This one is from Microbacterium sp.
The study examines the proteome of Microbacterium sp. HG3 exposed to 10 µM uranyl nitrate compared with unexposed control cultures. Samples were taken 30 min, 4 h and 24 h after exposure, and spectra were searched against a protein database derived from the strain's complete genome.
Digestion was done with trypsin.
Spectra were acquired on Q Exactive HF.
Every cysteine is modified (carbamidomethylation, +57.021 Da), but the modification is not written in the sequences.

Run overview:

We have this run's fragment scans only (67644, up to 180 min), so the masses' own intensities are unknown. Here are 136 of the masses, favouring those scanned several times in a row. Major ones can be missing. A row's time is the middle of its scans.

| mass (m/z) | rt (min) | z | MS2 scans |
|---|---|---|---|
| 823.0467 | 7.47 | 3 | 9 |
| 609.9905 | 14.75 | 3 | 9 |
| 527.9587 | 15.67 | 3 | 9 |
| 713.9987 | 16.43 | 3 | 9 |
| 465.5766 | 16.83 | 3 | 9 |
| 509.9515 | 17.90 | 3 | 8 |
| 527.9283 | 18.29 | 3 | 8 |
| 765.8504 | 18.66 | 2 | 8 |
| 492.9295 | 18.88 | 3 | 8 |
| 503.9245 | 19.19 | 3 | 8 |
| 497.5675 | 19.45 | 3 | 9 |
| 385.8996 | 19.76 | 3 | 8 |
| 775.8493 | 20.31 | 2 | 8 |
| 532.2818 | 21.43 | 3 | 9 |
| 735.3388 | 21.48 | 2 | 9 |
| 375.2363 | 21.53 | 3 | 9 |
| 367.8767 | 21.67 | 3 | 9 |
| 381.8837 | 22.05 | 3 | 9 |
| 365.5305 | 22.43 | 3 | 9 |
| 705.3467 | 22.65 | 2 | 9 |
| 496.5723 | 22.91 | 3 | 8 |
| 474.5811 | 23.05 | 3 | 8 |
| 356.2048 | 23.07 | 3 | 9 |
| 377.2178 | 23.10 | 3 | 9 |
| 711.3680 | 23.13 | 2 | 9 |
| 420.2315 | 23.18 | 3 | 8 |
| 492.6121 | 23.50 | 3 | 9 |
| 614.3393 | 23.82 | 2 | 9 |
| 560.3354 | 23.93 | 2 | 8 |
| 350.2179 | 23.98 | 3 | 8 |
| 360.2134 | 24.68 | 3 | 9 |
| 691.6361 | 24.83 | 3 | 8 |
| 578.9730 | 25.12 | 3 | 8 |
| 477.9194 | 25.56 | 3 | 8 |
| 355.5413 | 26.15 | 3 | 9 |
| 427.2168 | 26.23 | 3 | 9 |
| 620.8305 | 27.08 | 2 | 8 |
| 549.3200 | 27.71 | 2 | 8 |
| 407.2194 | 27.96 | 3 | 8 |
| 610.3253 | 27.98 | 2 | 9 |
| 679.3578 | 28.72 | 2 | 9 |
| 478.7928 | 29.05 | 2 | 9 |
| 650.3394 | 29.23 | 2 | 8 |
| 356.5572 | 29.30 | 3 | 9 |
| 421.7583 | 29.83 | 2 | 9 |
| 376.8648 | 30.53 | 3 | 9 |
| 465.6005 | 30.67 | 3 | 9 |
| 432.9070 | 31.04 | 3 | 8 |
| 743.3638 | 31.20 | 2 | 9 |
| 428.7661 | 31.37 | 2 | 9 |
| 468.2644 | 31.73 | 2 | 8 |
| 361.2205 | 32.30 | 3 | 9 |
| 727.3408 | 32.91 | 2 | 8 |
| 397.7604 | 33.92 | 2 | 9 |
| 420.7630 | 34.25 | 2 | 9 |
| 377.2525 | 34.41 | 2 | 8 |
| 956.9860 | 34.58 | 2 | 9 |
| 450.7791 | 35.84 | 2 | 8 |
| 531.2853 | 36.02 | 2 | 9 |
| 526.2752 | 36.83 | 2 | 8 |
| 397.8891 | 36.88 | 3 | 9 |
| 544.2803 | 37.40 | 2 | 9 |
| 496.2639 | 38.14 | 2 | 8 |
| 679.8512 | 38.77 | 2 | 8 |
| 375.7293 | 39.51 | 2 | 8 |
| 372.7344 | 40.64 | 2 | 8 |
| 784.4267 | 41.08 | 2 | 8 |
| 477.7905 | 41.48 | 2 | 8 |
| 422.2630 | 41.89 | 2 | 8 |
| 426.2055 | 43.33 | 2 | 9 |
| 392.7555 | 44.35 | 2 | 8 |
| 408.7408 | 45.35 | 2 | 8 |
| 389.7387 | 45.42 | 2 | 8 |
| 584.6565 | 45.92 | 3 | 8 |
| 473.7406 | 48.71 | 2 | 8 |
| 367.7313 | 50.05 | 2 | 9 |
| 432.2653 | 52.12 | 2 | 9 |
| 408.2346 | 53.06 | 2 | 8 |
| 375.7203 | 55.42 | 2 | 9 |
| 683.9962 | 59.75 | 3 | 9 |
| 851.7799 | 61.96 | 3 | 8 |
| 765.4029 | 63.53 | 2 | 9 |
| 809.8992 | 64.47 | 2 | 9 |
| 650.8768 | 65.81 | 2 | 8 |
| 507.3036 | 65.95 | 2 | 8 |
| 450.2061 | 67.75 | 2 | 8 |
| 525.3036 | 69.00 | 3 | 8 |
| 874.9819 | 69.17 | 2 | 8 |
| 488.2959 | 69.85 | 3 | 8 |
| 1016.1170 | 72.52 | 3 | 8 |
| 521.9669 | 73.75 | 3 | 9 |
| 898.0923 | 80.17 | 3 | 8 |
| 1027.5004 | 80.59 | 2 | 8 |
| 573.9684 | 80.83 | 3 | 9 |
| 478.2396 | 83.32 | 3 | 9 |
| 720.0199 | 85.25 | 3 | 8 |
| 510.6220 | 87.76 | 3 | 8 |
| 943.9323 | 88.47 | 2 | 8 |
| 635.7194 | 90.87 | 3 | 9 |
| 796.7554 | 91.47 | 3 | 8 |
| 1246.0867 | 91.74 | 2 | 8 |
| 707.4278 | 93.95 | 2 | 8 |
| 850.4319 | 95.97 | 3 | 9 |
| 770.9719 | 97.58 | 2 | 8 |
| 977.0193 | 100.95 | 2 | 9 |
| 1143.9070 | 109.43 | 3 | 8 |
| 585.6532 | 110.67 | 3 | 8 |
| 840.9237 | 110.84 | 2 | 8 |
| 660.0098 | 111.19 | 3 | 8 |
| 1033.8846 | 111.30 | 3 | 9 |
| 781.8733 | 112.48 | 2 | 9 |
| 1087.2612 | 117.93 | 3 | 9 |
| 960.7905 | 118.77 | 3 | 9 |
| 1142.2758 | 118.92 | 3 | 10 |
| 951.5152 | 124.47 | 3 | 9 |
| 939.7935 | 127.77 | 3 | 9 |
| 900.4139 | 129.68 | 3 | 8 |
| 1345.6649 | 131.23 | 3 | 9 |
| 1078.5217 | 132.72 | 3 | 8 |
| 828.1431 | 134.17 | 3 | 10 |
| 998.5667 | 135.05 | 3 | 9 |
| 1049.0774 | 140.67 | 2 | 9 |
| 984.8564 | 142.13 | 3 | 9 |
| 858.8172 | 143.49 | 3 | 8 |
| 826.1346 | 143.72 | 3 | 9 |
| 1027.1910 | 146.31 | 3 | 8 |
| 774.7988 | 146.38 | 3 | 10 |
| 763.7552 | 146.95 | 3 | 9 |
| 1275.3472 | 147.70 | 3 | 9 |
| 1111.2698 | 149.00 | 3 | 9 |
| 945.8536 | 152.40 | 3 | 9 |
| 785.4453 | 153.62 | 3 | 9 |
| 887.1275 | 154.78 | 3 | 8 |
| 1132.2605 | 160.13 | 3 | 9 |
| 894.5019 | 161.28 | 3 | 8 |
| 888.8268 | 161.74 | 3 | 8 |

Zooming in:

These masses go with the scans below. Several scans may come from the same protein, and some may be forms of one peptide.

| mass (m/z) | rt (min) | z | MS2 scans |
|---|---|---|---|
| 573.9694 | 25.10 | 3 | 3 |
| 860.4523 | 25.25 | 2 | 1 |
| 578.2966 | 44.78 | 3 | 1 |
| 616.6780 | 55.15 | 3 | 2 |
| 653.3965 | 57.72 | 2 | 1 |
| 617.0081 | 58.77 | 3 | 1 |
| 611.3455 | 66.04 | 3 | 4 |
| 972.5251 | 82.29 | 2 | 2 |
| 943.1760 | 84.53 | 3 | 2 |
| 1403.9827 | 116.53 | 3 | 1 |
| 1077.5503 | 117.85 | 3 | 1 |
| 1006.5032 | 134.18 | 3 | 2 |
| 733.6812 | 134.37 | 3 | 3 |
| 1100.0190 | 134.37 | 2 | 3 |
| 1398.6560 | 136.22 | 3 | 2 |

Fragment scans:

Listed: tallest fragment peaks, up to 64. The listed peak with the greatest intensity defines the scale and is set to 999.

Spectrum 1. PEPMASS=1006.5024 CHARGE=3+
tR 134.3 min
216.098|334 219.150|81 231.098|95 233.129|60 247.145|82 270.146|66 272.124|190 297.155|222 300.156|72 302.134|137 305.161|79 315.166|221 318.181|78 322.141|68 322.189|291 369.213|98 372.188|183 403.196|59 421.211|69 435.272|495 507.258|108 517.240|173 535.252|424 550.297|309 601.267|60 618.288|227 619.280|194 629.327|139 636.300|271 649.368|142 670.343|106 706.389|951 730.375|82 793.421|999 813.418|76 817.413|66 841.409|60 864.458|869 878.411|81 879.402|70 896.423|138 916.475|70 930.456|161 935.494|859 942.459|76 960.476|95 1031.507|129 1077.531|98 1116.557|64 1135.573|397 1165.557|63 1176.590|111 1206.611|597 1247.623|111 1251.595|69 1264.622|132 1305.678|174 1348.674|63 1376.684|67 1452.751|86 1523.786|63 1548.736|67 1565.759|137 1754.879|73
Explained peaks: y2 = 322.19 | y3 = 435.27 | y4 = 550.30 | y5 = 649.37 | y6 = 706.39 | y7 = 793.42 | y8 = 864.46 | y9 = 935.49 | y11 = 1135.57 | y12 = 1206.61 | y13 = 1305.68 | y14 = 1452.75 | y15 = 1523.79 | b2 = 216.10 | b3 = 315.17 | b4 = 372.19 | b5 = 535.25 | b6 = 636.30 | b8 = 896.42 | b11 = 1165.56 | b12 = 1264.62 | b15 = 1565.76 | y2-NH3 = 305.16 | b3-H2O = 297.16 | b5-H2O = 517.24 | b6-H2O = 618.29 | b8-H2O = 878.41 | b15-NH3 = 1548.74 | a5 = 507.26 | internal FV-CO = 219.15 | internal TE = 231.10 | internal FV = 247.15 | internal PTA = 270.15 | internal AEA = 272.12 | internal VAE = 300.16 | internal TEA = 302.13 | internal AFV = 318.18 | internal GYT = 322.14 | internal PTAV = 369.21 | internal TVGY = 421.21 | internal PYPTAV = 629.33
Proposed peptide: NTVGYTPYPTAVTEAFVAEAAASGVDIFR
Reliability: 99%
From: Pyruvate carboxylase (F6W70_10440, A0AAD3X5Q4, Microbacterium maritypicum)

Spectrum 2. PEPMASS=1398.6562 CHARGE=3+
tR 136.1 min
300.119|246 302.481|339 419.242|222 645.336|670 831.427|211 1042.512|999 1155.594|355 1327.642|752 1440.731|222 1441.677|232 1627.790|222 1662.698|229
Explained peaks: y3 = 419.24 | y5 = 645.34 | y9 = 1042.51 | y10 = 1155.59 | y12 = 1327.64 | y13 = 1440.73 | internal PDS = 300.12
Proposed peptide: ADPADFEANPEKYDVPDSVVGFMAGELGDLPGGWPEPFR at M+2
Reliability: 55%
Alternatives: another sequence or form [45%]
From: Pyruvate carboxylase (F6W70_10440, A0AAD3X5Q4, Microbacterium maritypicum), if the peptide is right

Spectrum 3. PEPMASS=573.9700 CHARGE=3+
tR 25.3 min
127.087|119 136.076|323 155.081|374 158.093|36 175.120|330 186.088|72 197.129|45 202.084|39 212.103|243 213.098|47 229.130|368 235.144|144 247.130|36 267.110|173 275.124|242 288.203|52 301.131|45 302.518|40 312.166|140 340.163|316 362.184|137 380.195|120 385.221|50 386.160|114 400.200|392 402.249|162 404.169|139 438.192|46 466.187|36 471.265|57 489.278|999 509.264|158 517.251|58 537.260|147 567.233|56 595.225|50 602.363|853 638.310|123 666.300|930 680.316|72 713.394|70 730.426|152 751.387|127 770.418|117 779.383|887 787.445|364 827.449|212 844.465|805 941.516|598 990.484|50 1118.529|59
Explained peaks: y1 = 175.12 | y2 = 288.20 | y3 = 402.25 | y4 = 489.28 | y5 = 602.36 | y6 = 730.43 | y7 = 787.45 | y8 = 844.47 | y9 = 941.52 | y9^2+ = 471.27 | b3 = 400.20 | b4 = 537.26 | b5 = 666.30 | b6 = 779.38 | b9 = 990.48 | b10 = 1118.53 | y1-NH3 = 158.09 | y3-NH3 = 385.22 | y6-NH3 = 713.39 | y7-NH3 = 770.42 | y8-NH3 = 827.45 | a2 = 235.14 | a4 = 509.26 | a5 = 638.31 | a6 = 751.39 | internal PG-CO = 127.09 | internal PG = 155.08 | internal GQ = 186.09 | internal SN = 202.08 | internal PGG = 212.10 | internal HH-CO = 247.13 | internal HE = 267.11 | internal HH = 275.12 | internal YH = 301.13 | internal PGGQ = 340.16 | internal HEI-H2O = 362.18 | internal HEI = 380.20 | internal HHE-H2O = 386.16 | internal HHE = 404.17 | internal YHH = 438.19 | internal HHEI = 517.25 | internal YHHE = 567.23 | Imm-Y = 136.08
Proposed peptide: VYHHEIPGGQLSNLR
Reliability: 99%
From: Pyruvate carboxylase (F6W70_10440, A0AAD3X5Q4, Microbacterium maritypicum)

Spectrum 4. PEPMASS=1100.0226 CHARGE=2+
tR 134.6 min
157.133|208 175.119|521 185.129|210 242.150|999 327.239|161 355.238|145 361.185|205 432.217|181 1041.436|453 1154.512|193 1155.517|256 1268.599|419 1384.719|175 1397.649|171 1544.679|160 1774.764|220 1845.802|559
Explained peaks: y1 = 175.12 | y3 = 361.19 | y4 = 432.22 | y9 = 1041.44 | y10 = 1154.51 | b2 = 185.13 | b3 = 242.15 | b4 = 355.24 | a2 = 157.13 | a4 = 327.24 | y10 M+1 = 1155.52
Proposed peptide: ALGLADDFELIEDMYAAADR
Reliability: 90%
From: Pyruvate carboxylase (F6W70_10440, A0AAD3X5Q4, Microbacterium maritypicum)

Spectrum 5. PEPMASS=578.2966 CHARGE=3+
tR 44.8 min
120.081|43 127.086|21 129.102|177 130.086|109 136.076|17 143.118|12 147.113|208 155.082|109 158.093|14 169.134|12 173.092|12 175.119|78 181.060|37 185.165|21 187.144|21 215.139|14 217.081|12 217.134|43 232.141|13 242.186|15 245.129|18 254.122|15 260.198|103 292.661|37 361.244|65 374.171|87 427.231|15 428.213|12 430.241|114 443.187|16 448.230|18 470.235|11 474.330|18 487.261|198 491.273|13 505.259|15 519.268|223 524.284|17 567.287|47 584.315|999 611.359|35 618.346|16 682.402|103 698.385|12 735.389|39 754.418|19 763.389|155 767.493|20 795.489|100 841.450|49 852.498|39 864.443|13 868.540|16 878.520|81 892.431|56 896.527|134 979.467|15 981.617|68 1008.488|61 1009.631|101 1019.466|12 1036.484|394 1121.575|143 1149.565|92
Explained peaks: y1 = 175.12 | y2 = 232.14 | y4 = 430.24 | y5 = 487.26 | y6 = 584.32 | y6^2+ = 292.66 | y8 = 754.42 | y9 = 841.45 | b3 = 448.23 | b4 = 519.27 | b6 = 763.39 | b7 = 892.43 | b8 = 979.47 | b9 = 1036.48 | b10 = 1149.57 | y1-NH3 = 158.09 | y5-NH3 = 470.24 | y6-NH3 = 567.29 | b9-NH3 = 1019.47 | a4 = 491.27 | a6 = 735.39 | a9 = 1008.49 | a10 = 1121.58 | internal PG-CO = 127.09 | internal PG = 155.08 | internal ES = 217.08 | internal PF-CO = 217.13 | internal PF = 245.13 | internal PFE = 374.17 | Imm-F = 120.08 | Imm-Y = 136.08
Proposed peptide: RQYAPFESGLPGPTGR
Reliability: 99%
From: Pyruvate carboxylase (F6W70_10440, A0AAD3X5Q4, Microbacterium maritypicum)
Likely interfering peptide: NRLNLALTLK/2 at m/z 578.36, with y1 = 147.11 | y2 = 260.20 | y3 = 361.24 | y4 = 474.33 | b5 = 611.36 | b6 = 682.40 | b7 = 795.49 | b8 = 896.53

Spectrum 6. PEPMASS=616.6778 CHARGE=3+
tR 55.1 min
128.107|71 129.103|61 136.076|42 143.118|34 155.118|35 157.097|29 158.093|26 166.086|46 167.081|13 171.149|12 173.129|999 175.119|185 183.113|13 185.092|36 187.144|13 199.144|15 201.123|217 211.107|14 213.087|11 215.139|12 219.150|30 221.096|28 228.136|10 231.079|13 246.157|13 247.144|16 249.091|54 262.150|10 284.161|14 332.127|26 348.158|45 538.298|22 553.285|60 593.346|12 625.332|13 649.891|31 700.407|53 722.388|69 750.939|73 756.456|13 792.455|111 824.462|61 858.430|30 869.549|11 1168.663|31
Explained peaks: y1 = 175.12 | y10^2+ = 593.35 | y11^2+ = 649.89 | y12^2+ = 700.41 | y13^2+ = 750.94 | y14^2+ = 824.46 | b2 = 201.12 | b3 = 348.16 | y1-NH3 = 158.09 | y6-NH3 = 756.46 | y7-NH3 = 869.55 | y10-NH3 = 1168.66 | y14-CH4SO^2+ = 792.46 | b2-H2O = 183.11 | b3-CH4SO = 284.16 | a2 = 173.13 | internal TL-CO = 187.14 | internal TL = 215.14 | internal VF-CO = 219.15 | internal M(+15.99)T-CO = 221.10 | internal LN = 228.14 | internal M(+15.99)T-H2O = 231.08 | internal VF = 247.14 | internal M(+15.99)T = 249.09
Proposed peptide: TVM(+15.99)TTLNGQLRPVFVR
Reliability: 90%
From: Pyruvate carboxylase (F6W70_10440, A0AAD3X5Q4, Microbacterium maritypicum)

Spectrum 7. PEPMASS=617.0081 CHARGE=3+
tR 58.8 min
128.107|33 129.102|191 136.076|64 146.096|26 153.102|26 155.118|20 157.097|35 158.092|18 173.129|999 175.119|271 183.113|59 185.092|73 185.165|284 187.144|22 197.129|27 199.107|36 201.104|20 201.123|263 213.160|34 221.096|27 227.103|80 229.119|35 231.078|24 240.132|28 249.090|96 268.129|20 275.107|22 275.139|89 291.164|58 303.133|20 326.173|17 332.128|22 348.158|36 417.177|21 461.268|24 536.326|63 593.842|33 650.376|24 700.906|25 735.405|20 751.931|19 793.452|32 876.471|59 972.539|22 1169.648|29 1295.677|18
Relative to scan 6, this peptide measures about 0.99 Da heavier. The peaks in common include that scan's b2, b3 and y1. Moved by the same mass, divided by the ion's charge: scan 6's y10^2+ to 593.84, y11^2+ to 650.38, y12^2+ to 700.91.
Explained peaks: y1 = 175.12 | y9^2+ = 536.33 | y10^2+ = 593.84 | y11^2+ = 650.38 | y12^2+ = 700.91 | b2 = 201.12 | b3 = 348.16 | y1-NH3 = 158.09 | y10-NH3 = 1169.65 | b2-H2O = 183.11 | a2 = 173.13 | internal PV = 197.13 | internal M(+15.99)T-CO = 221.10 | internal LN(+0.98) = 229.12 | internal M(+15.99)T-H2O = 231.08 | internal M(+15.99)T = 249.09
Proposed peptide: TVM(+15.99)TTLN(+0.98)GQLRPVFVR
Reliability: 90%
From: Pyruvate carboxylase (F6W70_10440, A0AAD3X5Q4, Microbacterium maritypicum)

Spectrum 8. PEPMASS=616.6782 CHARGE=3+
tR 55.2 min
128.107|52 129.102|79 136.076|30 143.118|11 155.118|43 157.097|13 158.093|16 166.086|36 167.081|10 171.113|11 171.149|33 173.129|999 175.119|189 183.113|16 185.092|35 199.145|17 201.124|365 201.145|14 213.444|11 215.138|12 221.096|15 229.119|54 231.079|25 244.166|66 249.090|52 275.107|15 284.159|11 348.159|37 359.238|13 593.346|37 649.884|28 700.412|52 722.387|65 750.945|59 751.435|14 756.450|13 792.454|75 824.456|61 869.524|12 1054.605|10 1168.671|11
Same precursor as scan 6 and at about the same time. Shared peaks include that scan's b2, b3, y1, y10^2+, y11^2+, y12^2+ and y14^2+.
Explained peaks: y1 = 175.12 | y10^2+ = 593.35 | y11^2+ = 649.88 | y12^2+ = 700.41 | y14^2+ = 824.46 | b2 = 201.12 | b3 = 348.16 | y1-NH3 = 158.09 | y6-NH3 = 756.45 | y14-CH4SO^2+ = 792.45 | b2-H2O = 183.11 | b3-CH4SO = 284.16 | a2 = 173.13 | internal TL = 215.14 | internal M(+15.99)T-CO = 221.10 | internal M(+15.99)T-H2O = 231.08 | internal M(+15.99)T = 249.09
Proposed peptide: TVM(+15.99)TTLNGQLRPVFVR
Reliability: 90%
From: Pyruvate carboxylase (F6W70_10440, A0AAD3X5Q4, Microbacterium maritypicum)

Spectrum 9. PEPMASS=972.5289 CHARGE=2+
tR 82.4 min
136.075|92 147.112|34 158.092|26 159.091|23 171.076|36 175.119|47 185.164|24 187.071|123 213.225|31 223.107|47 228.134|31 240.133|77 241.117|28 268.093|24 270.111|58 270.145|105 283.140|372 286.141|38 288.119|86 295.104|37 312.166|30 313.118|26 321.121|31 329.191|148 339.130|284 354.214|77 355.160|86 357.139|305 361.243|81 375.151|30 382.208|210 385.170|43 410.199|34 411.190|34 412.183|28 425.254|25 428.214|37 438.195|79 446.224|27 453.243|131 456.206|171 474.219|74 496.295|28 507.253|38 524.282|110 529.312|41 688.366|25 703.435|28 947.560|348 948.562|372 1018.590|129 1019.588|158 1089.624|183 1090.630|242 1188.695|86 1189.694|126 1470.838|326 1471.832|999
Explained peaks: y1 = 147.11 | y3 = 361.24 | y7 = 703.44 | y9 = 947.56 | y10 = 1018.59 | y11 = 1089.62 | y12 = 1188.70 | y15 = 1470.84 | b2 = 187.07 | b3 = 288.12 | b4 = 375.15 | b5 = 474.22 | b3-H2O = 270.11 | b4-H2O = 357.14 | b5-H2O = 456.21 | a5 = 446.22 | internal AAP = 240.13 | internal PGQ = 283.14 | internal VPGQ = 382.21 | internal PGQVA = 453.24 | internal PGQVAA = 524.28 | y9 M+1 = 948.56 | y10 M+1 = 1019.59 | y11 M+1 = 1090.63
Proposed peptide: ADTSVPGQVAAPFSGVVTLK
Reliability: 99%
From: Pyruvate carboxylase (F6W70_10440, A0AAD3X5Q4, Microbacterium maritypicum)

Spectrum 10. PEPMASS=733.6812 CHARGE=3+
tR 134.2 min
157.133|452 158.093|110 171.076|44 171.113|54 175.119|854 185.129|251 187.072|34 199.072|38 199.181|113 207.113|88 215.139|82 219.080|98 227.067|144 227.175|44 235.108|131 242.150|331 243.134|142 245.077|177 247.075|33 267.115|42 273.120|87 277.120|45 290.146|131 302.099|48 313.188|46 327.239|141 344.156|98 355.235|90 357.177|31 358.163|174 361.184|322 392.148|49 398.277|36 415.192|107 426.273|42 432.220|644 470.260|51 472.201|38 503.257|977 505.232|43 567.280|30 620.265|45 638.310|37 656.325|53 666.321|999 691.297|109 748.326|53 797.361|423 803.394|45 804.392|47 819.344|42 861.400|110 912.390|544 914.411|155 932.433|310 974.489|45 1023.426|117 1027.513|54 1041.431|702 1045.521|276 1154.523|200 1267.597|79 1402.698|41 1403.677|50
Same neutral mass as scan 4, at another charge and at about the same time. The peaks in common include that scan's b2, b3, b4, y1, y3, y4, y9 and y10.
Explained peaks: y1 = 175.12 | y2 = 290.15 | y3 = 361.18 | y4 = 432.22 | y5 = 503.26 | y6 = 666.32 | y7 = 797.36 | y8 = 912.39 | y9 = 1041.43 | y10 = 1154.52 | y11 = 1267.60 | b2 = 185.13 | b3 = 242.15 | b4 = 355.24 | b5 = 426.27 | b7 = 656.33 | b8 = 803.39 | b9 = 932.43 | b10 = 1045.52 | y1-NH3 = 158.09 | y2-NH3 = 273.12 | y3-NH3 = 344.16 | y4-NH3 = 415.19 | y9-H2O = 1023.43 | b7-H2O = 638.31 | b10-H2O = 1027.51 | a2 = 157.13 | a4 = 327.24 | a5 = 398.28 | internal LG = 171.11 | internal AD = 187.07 | internal LI-CO = 199.18 | internal YA-CO = 207.11 | internal EL-CO = 215.14 | internal DM-CO = 219.08 | internal ED-H2O = 227.07 | internal LI = 227.18 | internal YA = 235.11 | internal EL = 243.13 | internal ED = 245.08 | internal DM = 247.08 | internal FE = 277.12 | internal ADD = 302.10 | internal GLAD = 357.18 | internal IED = 358.16 | internal DFE = 392.15 | internal DFEL = 505.23
Proposed peptide: ALGLADDFELIEDMYAAADR
Reliability: 99%
From: Pyruvate carboxylase (F6W70_10440, A0AAD3X5Q4, Microbacterium maritypicum)

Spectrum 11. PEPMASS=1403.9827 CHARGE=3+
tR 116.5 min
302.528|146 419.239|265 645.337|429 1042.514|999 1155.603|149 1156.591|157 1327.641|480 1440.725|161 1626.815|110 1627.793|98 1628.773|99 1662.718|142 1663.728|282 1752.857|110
Explained peaks: y3 = 419.24 | y5 = 645.34 | y9 = 1042.51 | y10 = 1155.60 | y12 = 1327.64 | y13 = 1440.73 | y15 = 1626.82 | b15 = 1662.72 | b15 M+1 = 1663.73
Proposed peptide: ADPADFEANPEKYDVPDSVVGFM(+15.99)AGELGDLPGGWPEPFR at M+2
Reliability: 55%
Alternatives: another sequence or form [45%]
From: Pyruvate carboxylase (F6W70_10440, A0AAD3X5Q4, Microbacterium maritypicum), if the peptide is right

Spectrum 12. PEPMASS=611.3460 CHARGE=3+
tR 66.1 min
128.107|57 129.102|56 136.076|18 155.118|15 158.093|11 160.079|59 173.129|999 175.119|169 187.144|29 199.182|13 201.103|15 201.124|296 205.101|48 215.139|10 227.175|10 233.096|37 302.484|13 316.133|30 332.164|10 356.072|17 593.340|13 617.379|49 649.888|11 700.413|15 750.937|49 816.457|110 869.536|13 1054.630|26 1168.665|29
Against scan 6, this peptide measures about 16.00 Da lighter. The peaks in common include that scan's b2, y1, y11^2+, y12^2+ and y13^2+. Shifted by that mass, divided by the ion's charge: scan 6's b3 to 332.16, y14^2+ to 816.46.
Explained peaks: y1 = 175.12 | y5 = 617.38 | y11^2+ = 649.89 | y12^2+ = 700.41 | y13^2+ = 750.94 | y14^2+ = 816.46 | b2 = 201.12 | b3 = 332.16 | y1-NH3 = 158.09 | y7-NH3 = 869.54 | y10-NH3 = 1168.67 | a2 = 173.13 | internal TL-CO = 187.14 | internal MT-CO = 205.10 | internal TL = 215.14 | internal MT = 233.10
Proposed peptide: TVMTTLNGQLRPVFVR
Reliability: 90%
From: Pyruvate carboxylase (F6W70_10440, A0AAD3X5Q4, Microbacterium maritypicum)

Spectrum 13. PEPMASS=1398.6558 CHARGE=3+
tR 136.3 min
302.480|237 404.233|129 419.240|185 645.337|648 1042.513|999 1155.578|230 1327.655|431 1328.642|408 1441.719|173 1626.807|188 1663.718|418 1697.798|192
Explained peaks: y3 = 419.24 | y5 = 645.34 | y9 = 1042.51 | y10 = 1155.58 | y12 = 1327.66 | y15 = 1626.81 | y16 = 1697.80 | b15 = 1663.72
Proposed peptide: ADPADFEAN(+0.98)PEKYDVPDSVVGFMAGELGDLPGGWPEPFR at M+1
Reliability: 35%
Alternatives: ADPADFEANPEKYDVPDSVVGFMAGELGDLPGGWPEPFR at M+2 [25%]; another sequence or form [40%]
Deamidation and a 13C precursor both add about 1 Da.
From: Pyruvate carboxylase (F6W70_10440, A0AAD3X5Q4, Microbacterium maritypicum), if the peptide is right

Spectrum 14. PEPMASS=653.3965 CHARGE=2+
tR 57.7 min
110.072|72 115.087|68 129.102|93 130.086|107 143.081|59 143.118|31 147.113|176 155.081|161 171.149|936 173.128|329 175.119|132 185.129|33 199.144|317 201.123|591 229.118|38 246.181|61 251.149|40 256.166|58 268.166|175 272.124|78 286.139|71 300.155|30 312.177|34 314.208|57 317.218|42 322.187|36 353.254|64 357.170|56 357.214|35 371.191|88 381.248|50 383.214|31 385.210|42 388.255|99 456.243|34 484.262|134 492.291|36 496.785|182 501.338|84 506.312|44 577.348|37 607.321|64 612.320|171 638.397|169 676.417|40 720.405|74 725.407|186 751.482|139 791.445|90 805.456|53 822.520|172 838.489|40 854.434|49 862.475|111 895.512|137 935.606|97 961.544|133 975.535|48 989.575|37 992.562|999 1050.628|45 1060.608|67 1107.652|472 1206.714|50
Explained peaks: y1 = 147.11 | y2 = 246.18 | y3 = 317.22 | y4 = 388.26 | y5 = 501.34 | y6 = 638.40 | y7 = 751.48 | y8 = 822.52 | y9 = 935.61 | y10 = 1050.63 | y11 = 1107.65 | y12 = 1206.71 | b2 = 199.14 | b3 = 256.17 | b4 = 371.19 | b8 = 805.46 | b10 = 989.58 | b11 = 1060.61 | y1-H2O = 129.10 | y1-NH3 = 130.09 | a2 = 171.15 | internal AA-CO = 115.09 | internal AA = 143.08 | internal LA = 185.13 | internal DL-CO = 201.12 | internal DL = 229.12 | internal LH = 251.15 | internal VGD = 272.12 | internal GDL = 286.14 | internal DLA = 300.16 | internal ALH = 322.19 | internal VGDL = 385.21 | Imm-H = 110.07
Proposed peptide: VVGDLALHLAAVK
Reliability: 99%
From: Pyruvate carboxylase (F6W70_10440, A0AAD3X5Q4, Microbacterium maritypicum)

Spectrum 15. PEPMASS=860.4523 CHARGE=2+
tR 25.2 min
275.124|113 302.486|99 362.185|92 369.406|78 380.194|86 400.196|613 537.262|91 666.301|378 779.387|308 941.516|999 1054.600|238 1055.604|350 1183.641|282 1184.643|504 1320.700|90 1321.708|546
Same neutral mass as scan 3, in a different charge state and at about the same time. Shared peaks include that scan's b3, b4, b5, b6 and y9.
Explained peaks: y9 = 941.52 | y10 = 1054.60 | y11 = 1183.64 | y12 = 1320.70 | b3 = 400.20 | b4 = 537.26 | b5 = 666.30 | b6 = 779.39 | internal HH = 275.12 | internal HEI-H2O = 362.19 | internal HEI = 380.19
Proposed peptide: VYHHEIPGGQLSNLR
Reliability: 90%
From: Pyruvate carboxylase (F6W70_10440, A0AAD3X5Q4, Microbacterium maritypicum)

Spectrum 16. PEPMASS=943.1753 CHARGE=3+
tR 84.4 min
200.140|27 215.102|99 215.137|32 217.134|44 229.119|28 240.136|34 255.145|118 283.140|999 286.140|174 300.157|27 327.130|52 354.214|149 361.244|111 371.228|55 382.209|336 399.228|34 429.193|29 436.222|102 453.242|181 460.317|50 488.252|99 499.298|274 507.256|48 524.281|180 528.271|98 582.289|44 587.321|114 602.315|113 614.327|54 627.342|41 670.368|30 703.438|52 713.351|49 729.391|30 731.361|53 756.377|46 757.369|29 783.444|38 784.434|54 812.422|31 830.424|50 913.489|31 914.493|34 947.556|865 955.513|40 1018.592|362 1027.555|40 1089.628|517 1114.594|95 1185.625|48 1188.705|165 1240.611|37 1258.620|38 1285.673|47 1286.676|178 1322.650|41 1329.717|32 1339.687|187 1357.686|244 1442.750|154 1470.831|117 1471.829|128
Explained peaks: y3 = 361.24 | y4 = 460.32 | y7 = 703.44 | y9 = 947.56 | y10 = 1018.59 | y11 = 1089.63 | y12 = 1188.71 | y15 = 1470.83 | b2 = 215.10 | b3 = 286.14 | b4 = 399.23 | b5 = 528.27 | b6 = 627.34 | b7 = 756.38 | b9 = 955.51 | b12 = 1258.62 | b13 = 1357.69 | y21-H2O^2+ = 1027.56 | b12-H2O = 1240.61 | b13-H2O = 1339.69 | a4 = 371.23 | internal KA = 200.14 | internal EV = 229.12 | internal AAP = 240.14 | internal PGQ = 283.14 | internal DAL = 300.16 | internal VPGQ = 382.21 | internal PFSGV = 488.25 | internal PGQVAA = 524.28 | internal PFSGVV = 587.32 | y15 M+1 = 1471.83
Proposed peptide: VDALEVEKADTSVPGQVAAPFSGVVTLK
Reliability: 50%
Alternatives: VDAIEVEKADTSVPGQVAAPFSGVVTLK [50%]
I/L variants: identical fragment masses.
From: Pyruvate carboxylase (F6W70_10440, A0AAD3X5Q4, Microbacterium maritypicum)

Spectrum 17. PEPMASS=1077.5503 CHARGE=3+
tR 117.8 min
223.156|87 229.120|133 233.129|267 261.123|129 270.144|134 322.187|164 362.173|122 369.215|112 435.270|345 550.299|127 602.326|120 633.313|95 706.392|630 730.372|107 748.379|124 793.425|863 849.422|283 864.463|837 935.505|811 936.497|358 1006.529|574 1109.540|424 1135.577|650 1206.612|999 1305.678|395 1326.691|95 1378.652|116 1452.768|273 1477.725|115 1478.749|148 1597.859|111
Against scan 1, the neutral mass is about 213.14 Da heavier. The peaks in common include scan 1's y4, y6, y7, y8, y9, y11, y13 and y14. Moved by the same mass: that scan's b5 to 748.38 (b7 here).
Explained peaks: y2 = 322.19 | y3 = 435.27 | y4 = 550.30 | y6 = 706.39 | y7 = 793.43 | y8 = 864.46 | y9 = 935.51 | y10 = 1006.53 | y11 = 1135.58 | y13 = 1305.68 | y14 = 1452.77 | b7 = 748.38 | b8 = 849.42 | b10 = 1109.54 | b11 = 1206.61 | b13 = 1378.65 | b14 = 1477.73 | b7-H2O = 730.37 | internal DI = 229.12 | internal PY-CO = 233.13 | internal PY = 261.12 | internal PTA = 270.14 | internal YTP = 362.17 | internal PTAV = 369.22
Proposed peptide: GRNTVGYTPYPTAVTEAFVAEAAASGVDIFR
Reliability: 90%
From: Pyruvate carboxylase (F6W70_10440, A0AAD3X5Q4, Microbacterium maritypicum)

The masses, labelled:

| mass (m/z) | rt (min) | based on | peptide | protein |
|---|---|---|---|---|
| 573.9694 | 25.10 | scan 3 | VYHHEIPGGQLSNLR | Pyruvate carboxylase (A0AAD3X5Q4) |
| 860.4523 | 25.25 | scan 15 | VYHHEIPGGQLSNLR | Pyruvate carboxylase (A0AAD3X5Q4) |
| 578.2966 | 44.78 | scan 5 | RQYAPFESGLPGPTGR | Pyruvate carboxylase (A0AAD3X5Q4) |
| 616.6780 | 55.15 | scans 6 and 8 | TVM(+15.99)TTLNGQLRPVFVR | Pyruvate carboxylase (A0AAD3X5Q4) |
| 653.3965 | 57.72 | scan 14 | VVGDLALHLAAVK | Pyruvate carboxylase (A0AAD3X5Q4) |
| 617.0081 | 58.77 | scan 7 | TVM(+15.99)TTLN(+0.98)GQLRPVFVR | Pyruvate carboxylase (A0AAD3X5Q4) |
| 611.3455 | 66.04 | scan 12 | TVMTTLNGQLRPVFVR | Pyruvate carboxylase (A0AAD3X5Q4) |
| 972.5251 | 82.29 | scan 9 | ADTSVPGQVAAPFSGVVTLK | Pyruvate carboxylase (A0AAD3X5Q4) |
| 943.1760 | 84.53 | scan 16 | VDALEVEKADTSVPGQVAAPFSGVVTLK (I or L uncertain) | Pyruvate carboxylase (A0AAD3X5Q4) |
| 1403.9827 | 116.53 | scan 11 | ADPADFEANPEKYDVPDSVVGFM(+15.99)AGELGDLPGGWPEPFR at M+2 (uncertain) | Pyruvate carboxylase (A0AAD3X5Q4), if the peptide is right |
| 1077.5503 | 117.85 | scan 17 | GRNTVGYTPYPTAVTEAFVAEAAASGVDIFR | Pyruvate carboxylase (A0AAD3X5Q4) |
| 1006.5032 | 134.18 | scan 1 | NTVGYTPYPTAVTEAFVAEAAASGVDIFR | Pyruvate carboxylase (A0AAD3X5Q4) |
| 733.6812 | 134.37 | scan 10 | ALGLADDFELIEDMYAAADR | Pyruvate carboxylase (A0AAD3X5Q4) |
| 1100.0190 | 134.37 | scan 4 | ALGLADDFELIEDMYAAADR | Pyruvate carboxylase (A0AAD3X5Q4) |
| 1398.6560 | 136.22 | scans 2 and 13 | ADPADFEANPEKYDVPDSVVGFMAGELGDLPGGWPEPFR at M+2 (uncertain) | Pyruvate carboxylase (A0AAD3X5Q4), if the peptide is right |

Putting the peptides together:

- Scans 1, 3, 4, 5, 6, 7, 8, 9, 10, 12, 14, 15, 16 and 17: 9 peptides of Pyruvate carboxylase (F6W70_10440, A0AAD3X5Q4, Microbacterium maritypicum). These scans cover residues 611-641, 809-839, 844-863, 877-889, 1030-1045 and 1051-1078 of its 1135 residues. Scans 2, 11 and 13 may belong here too.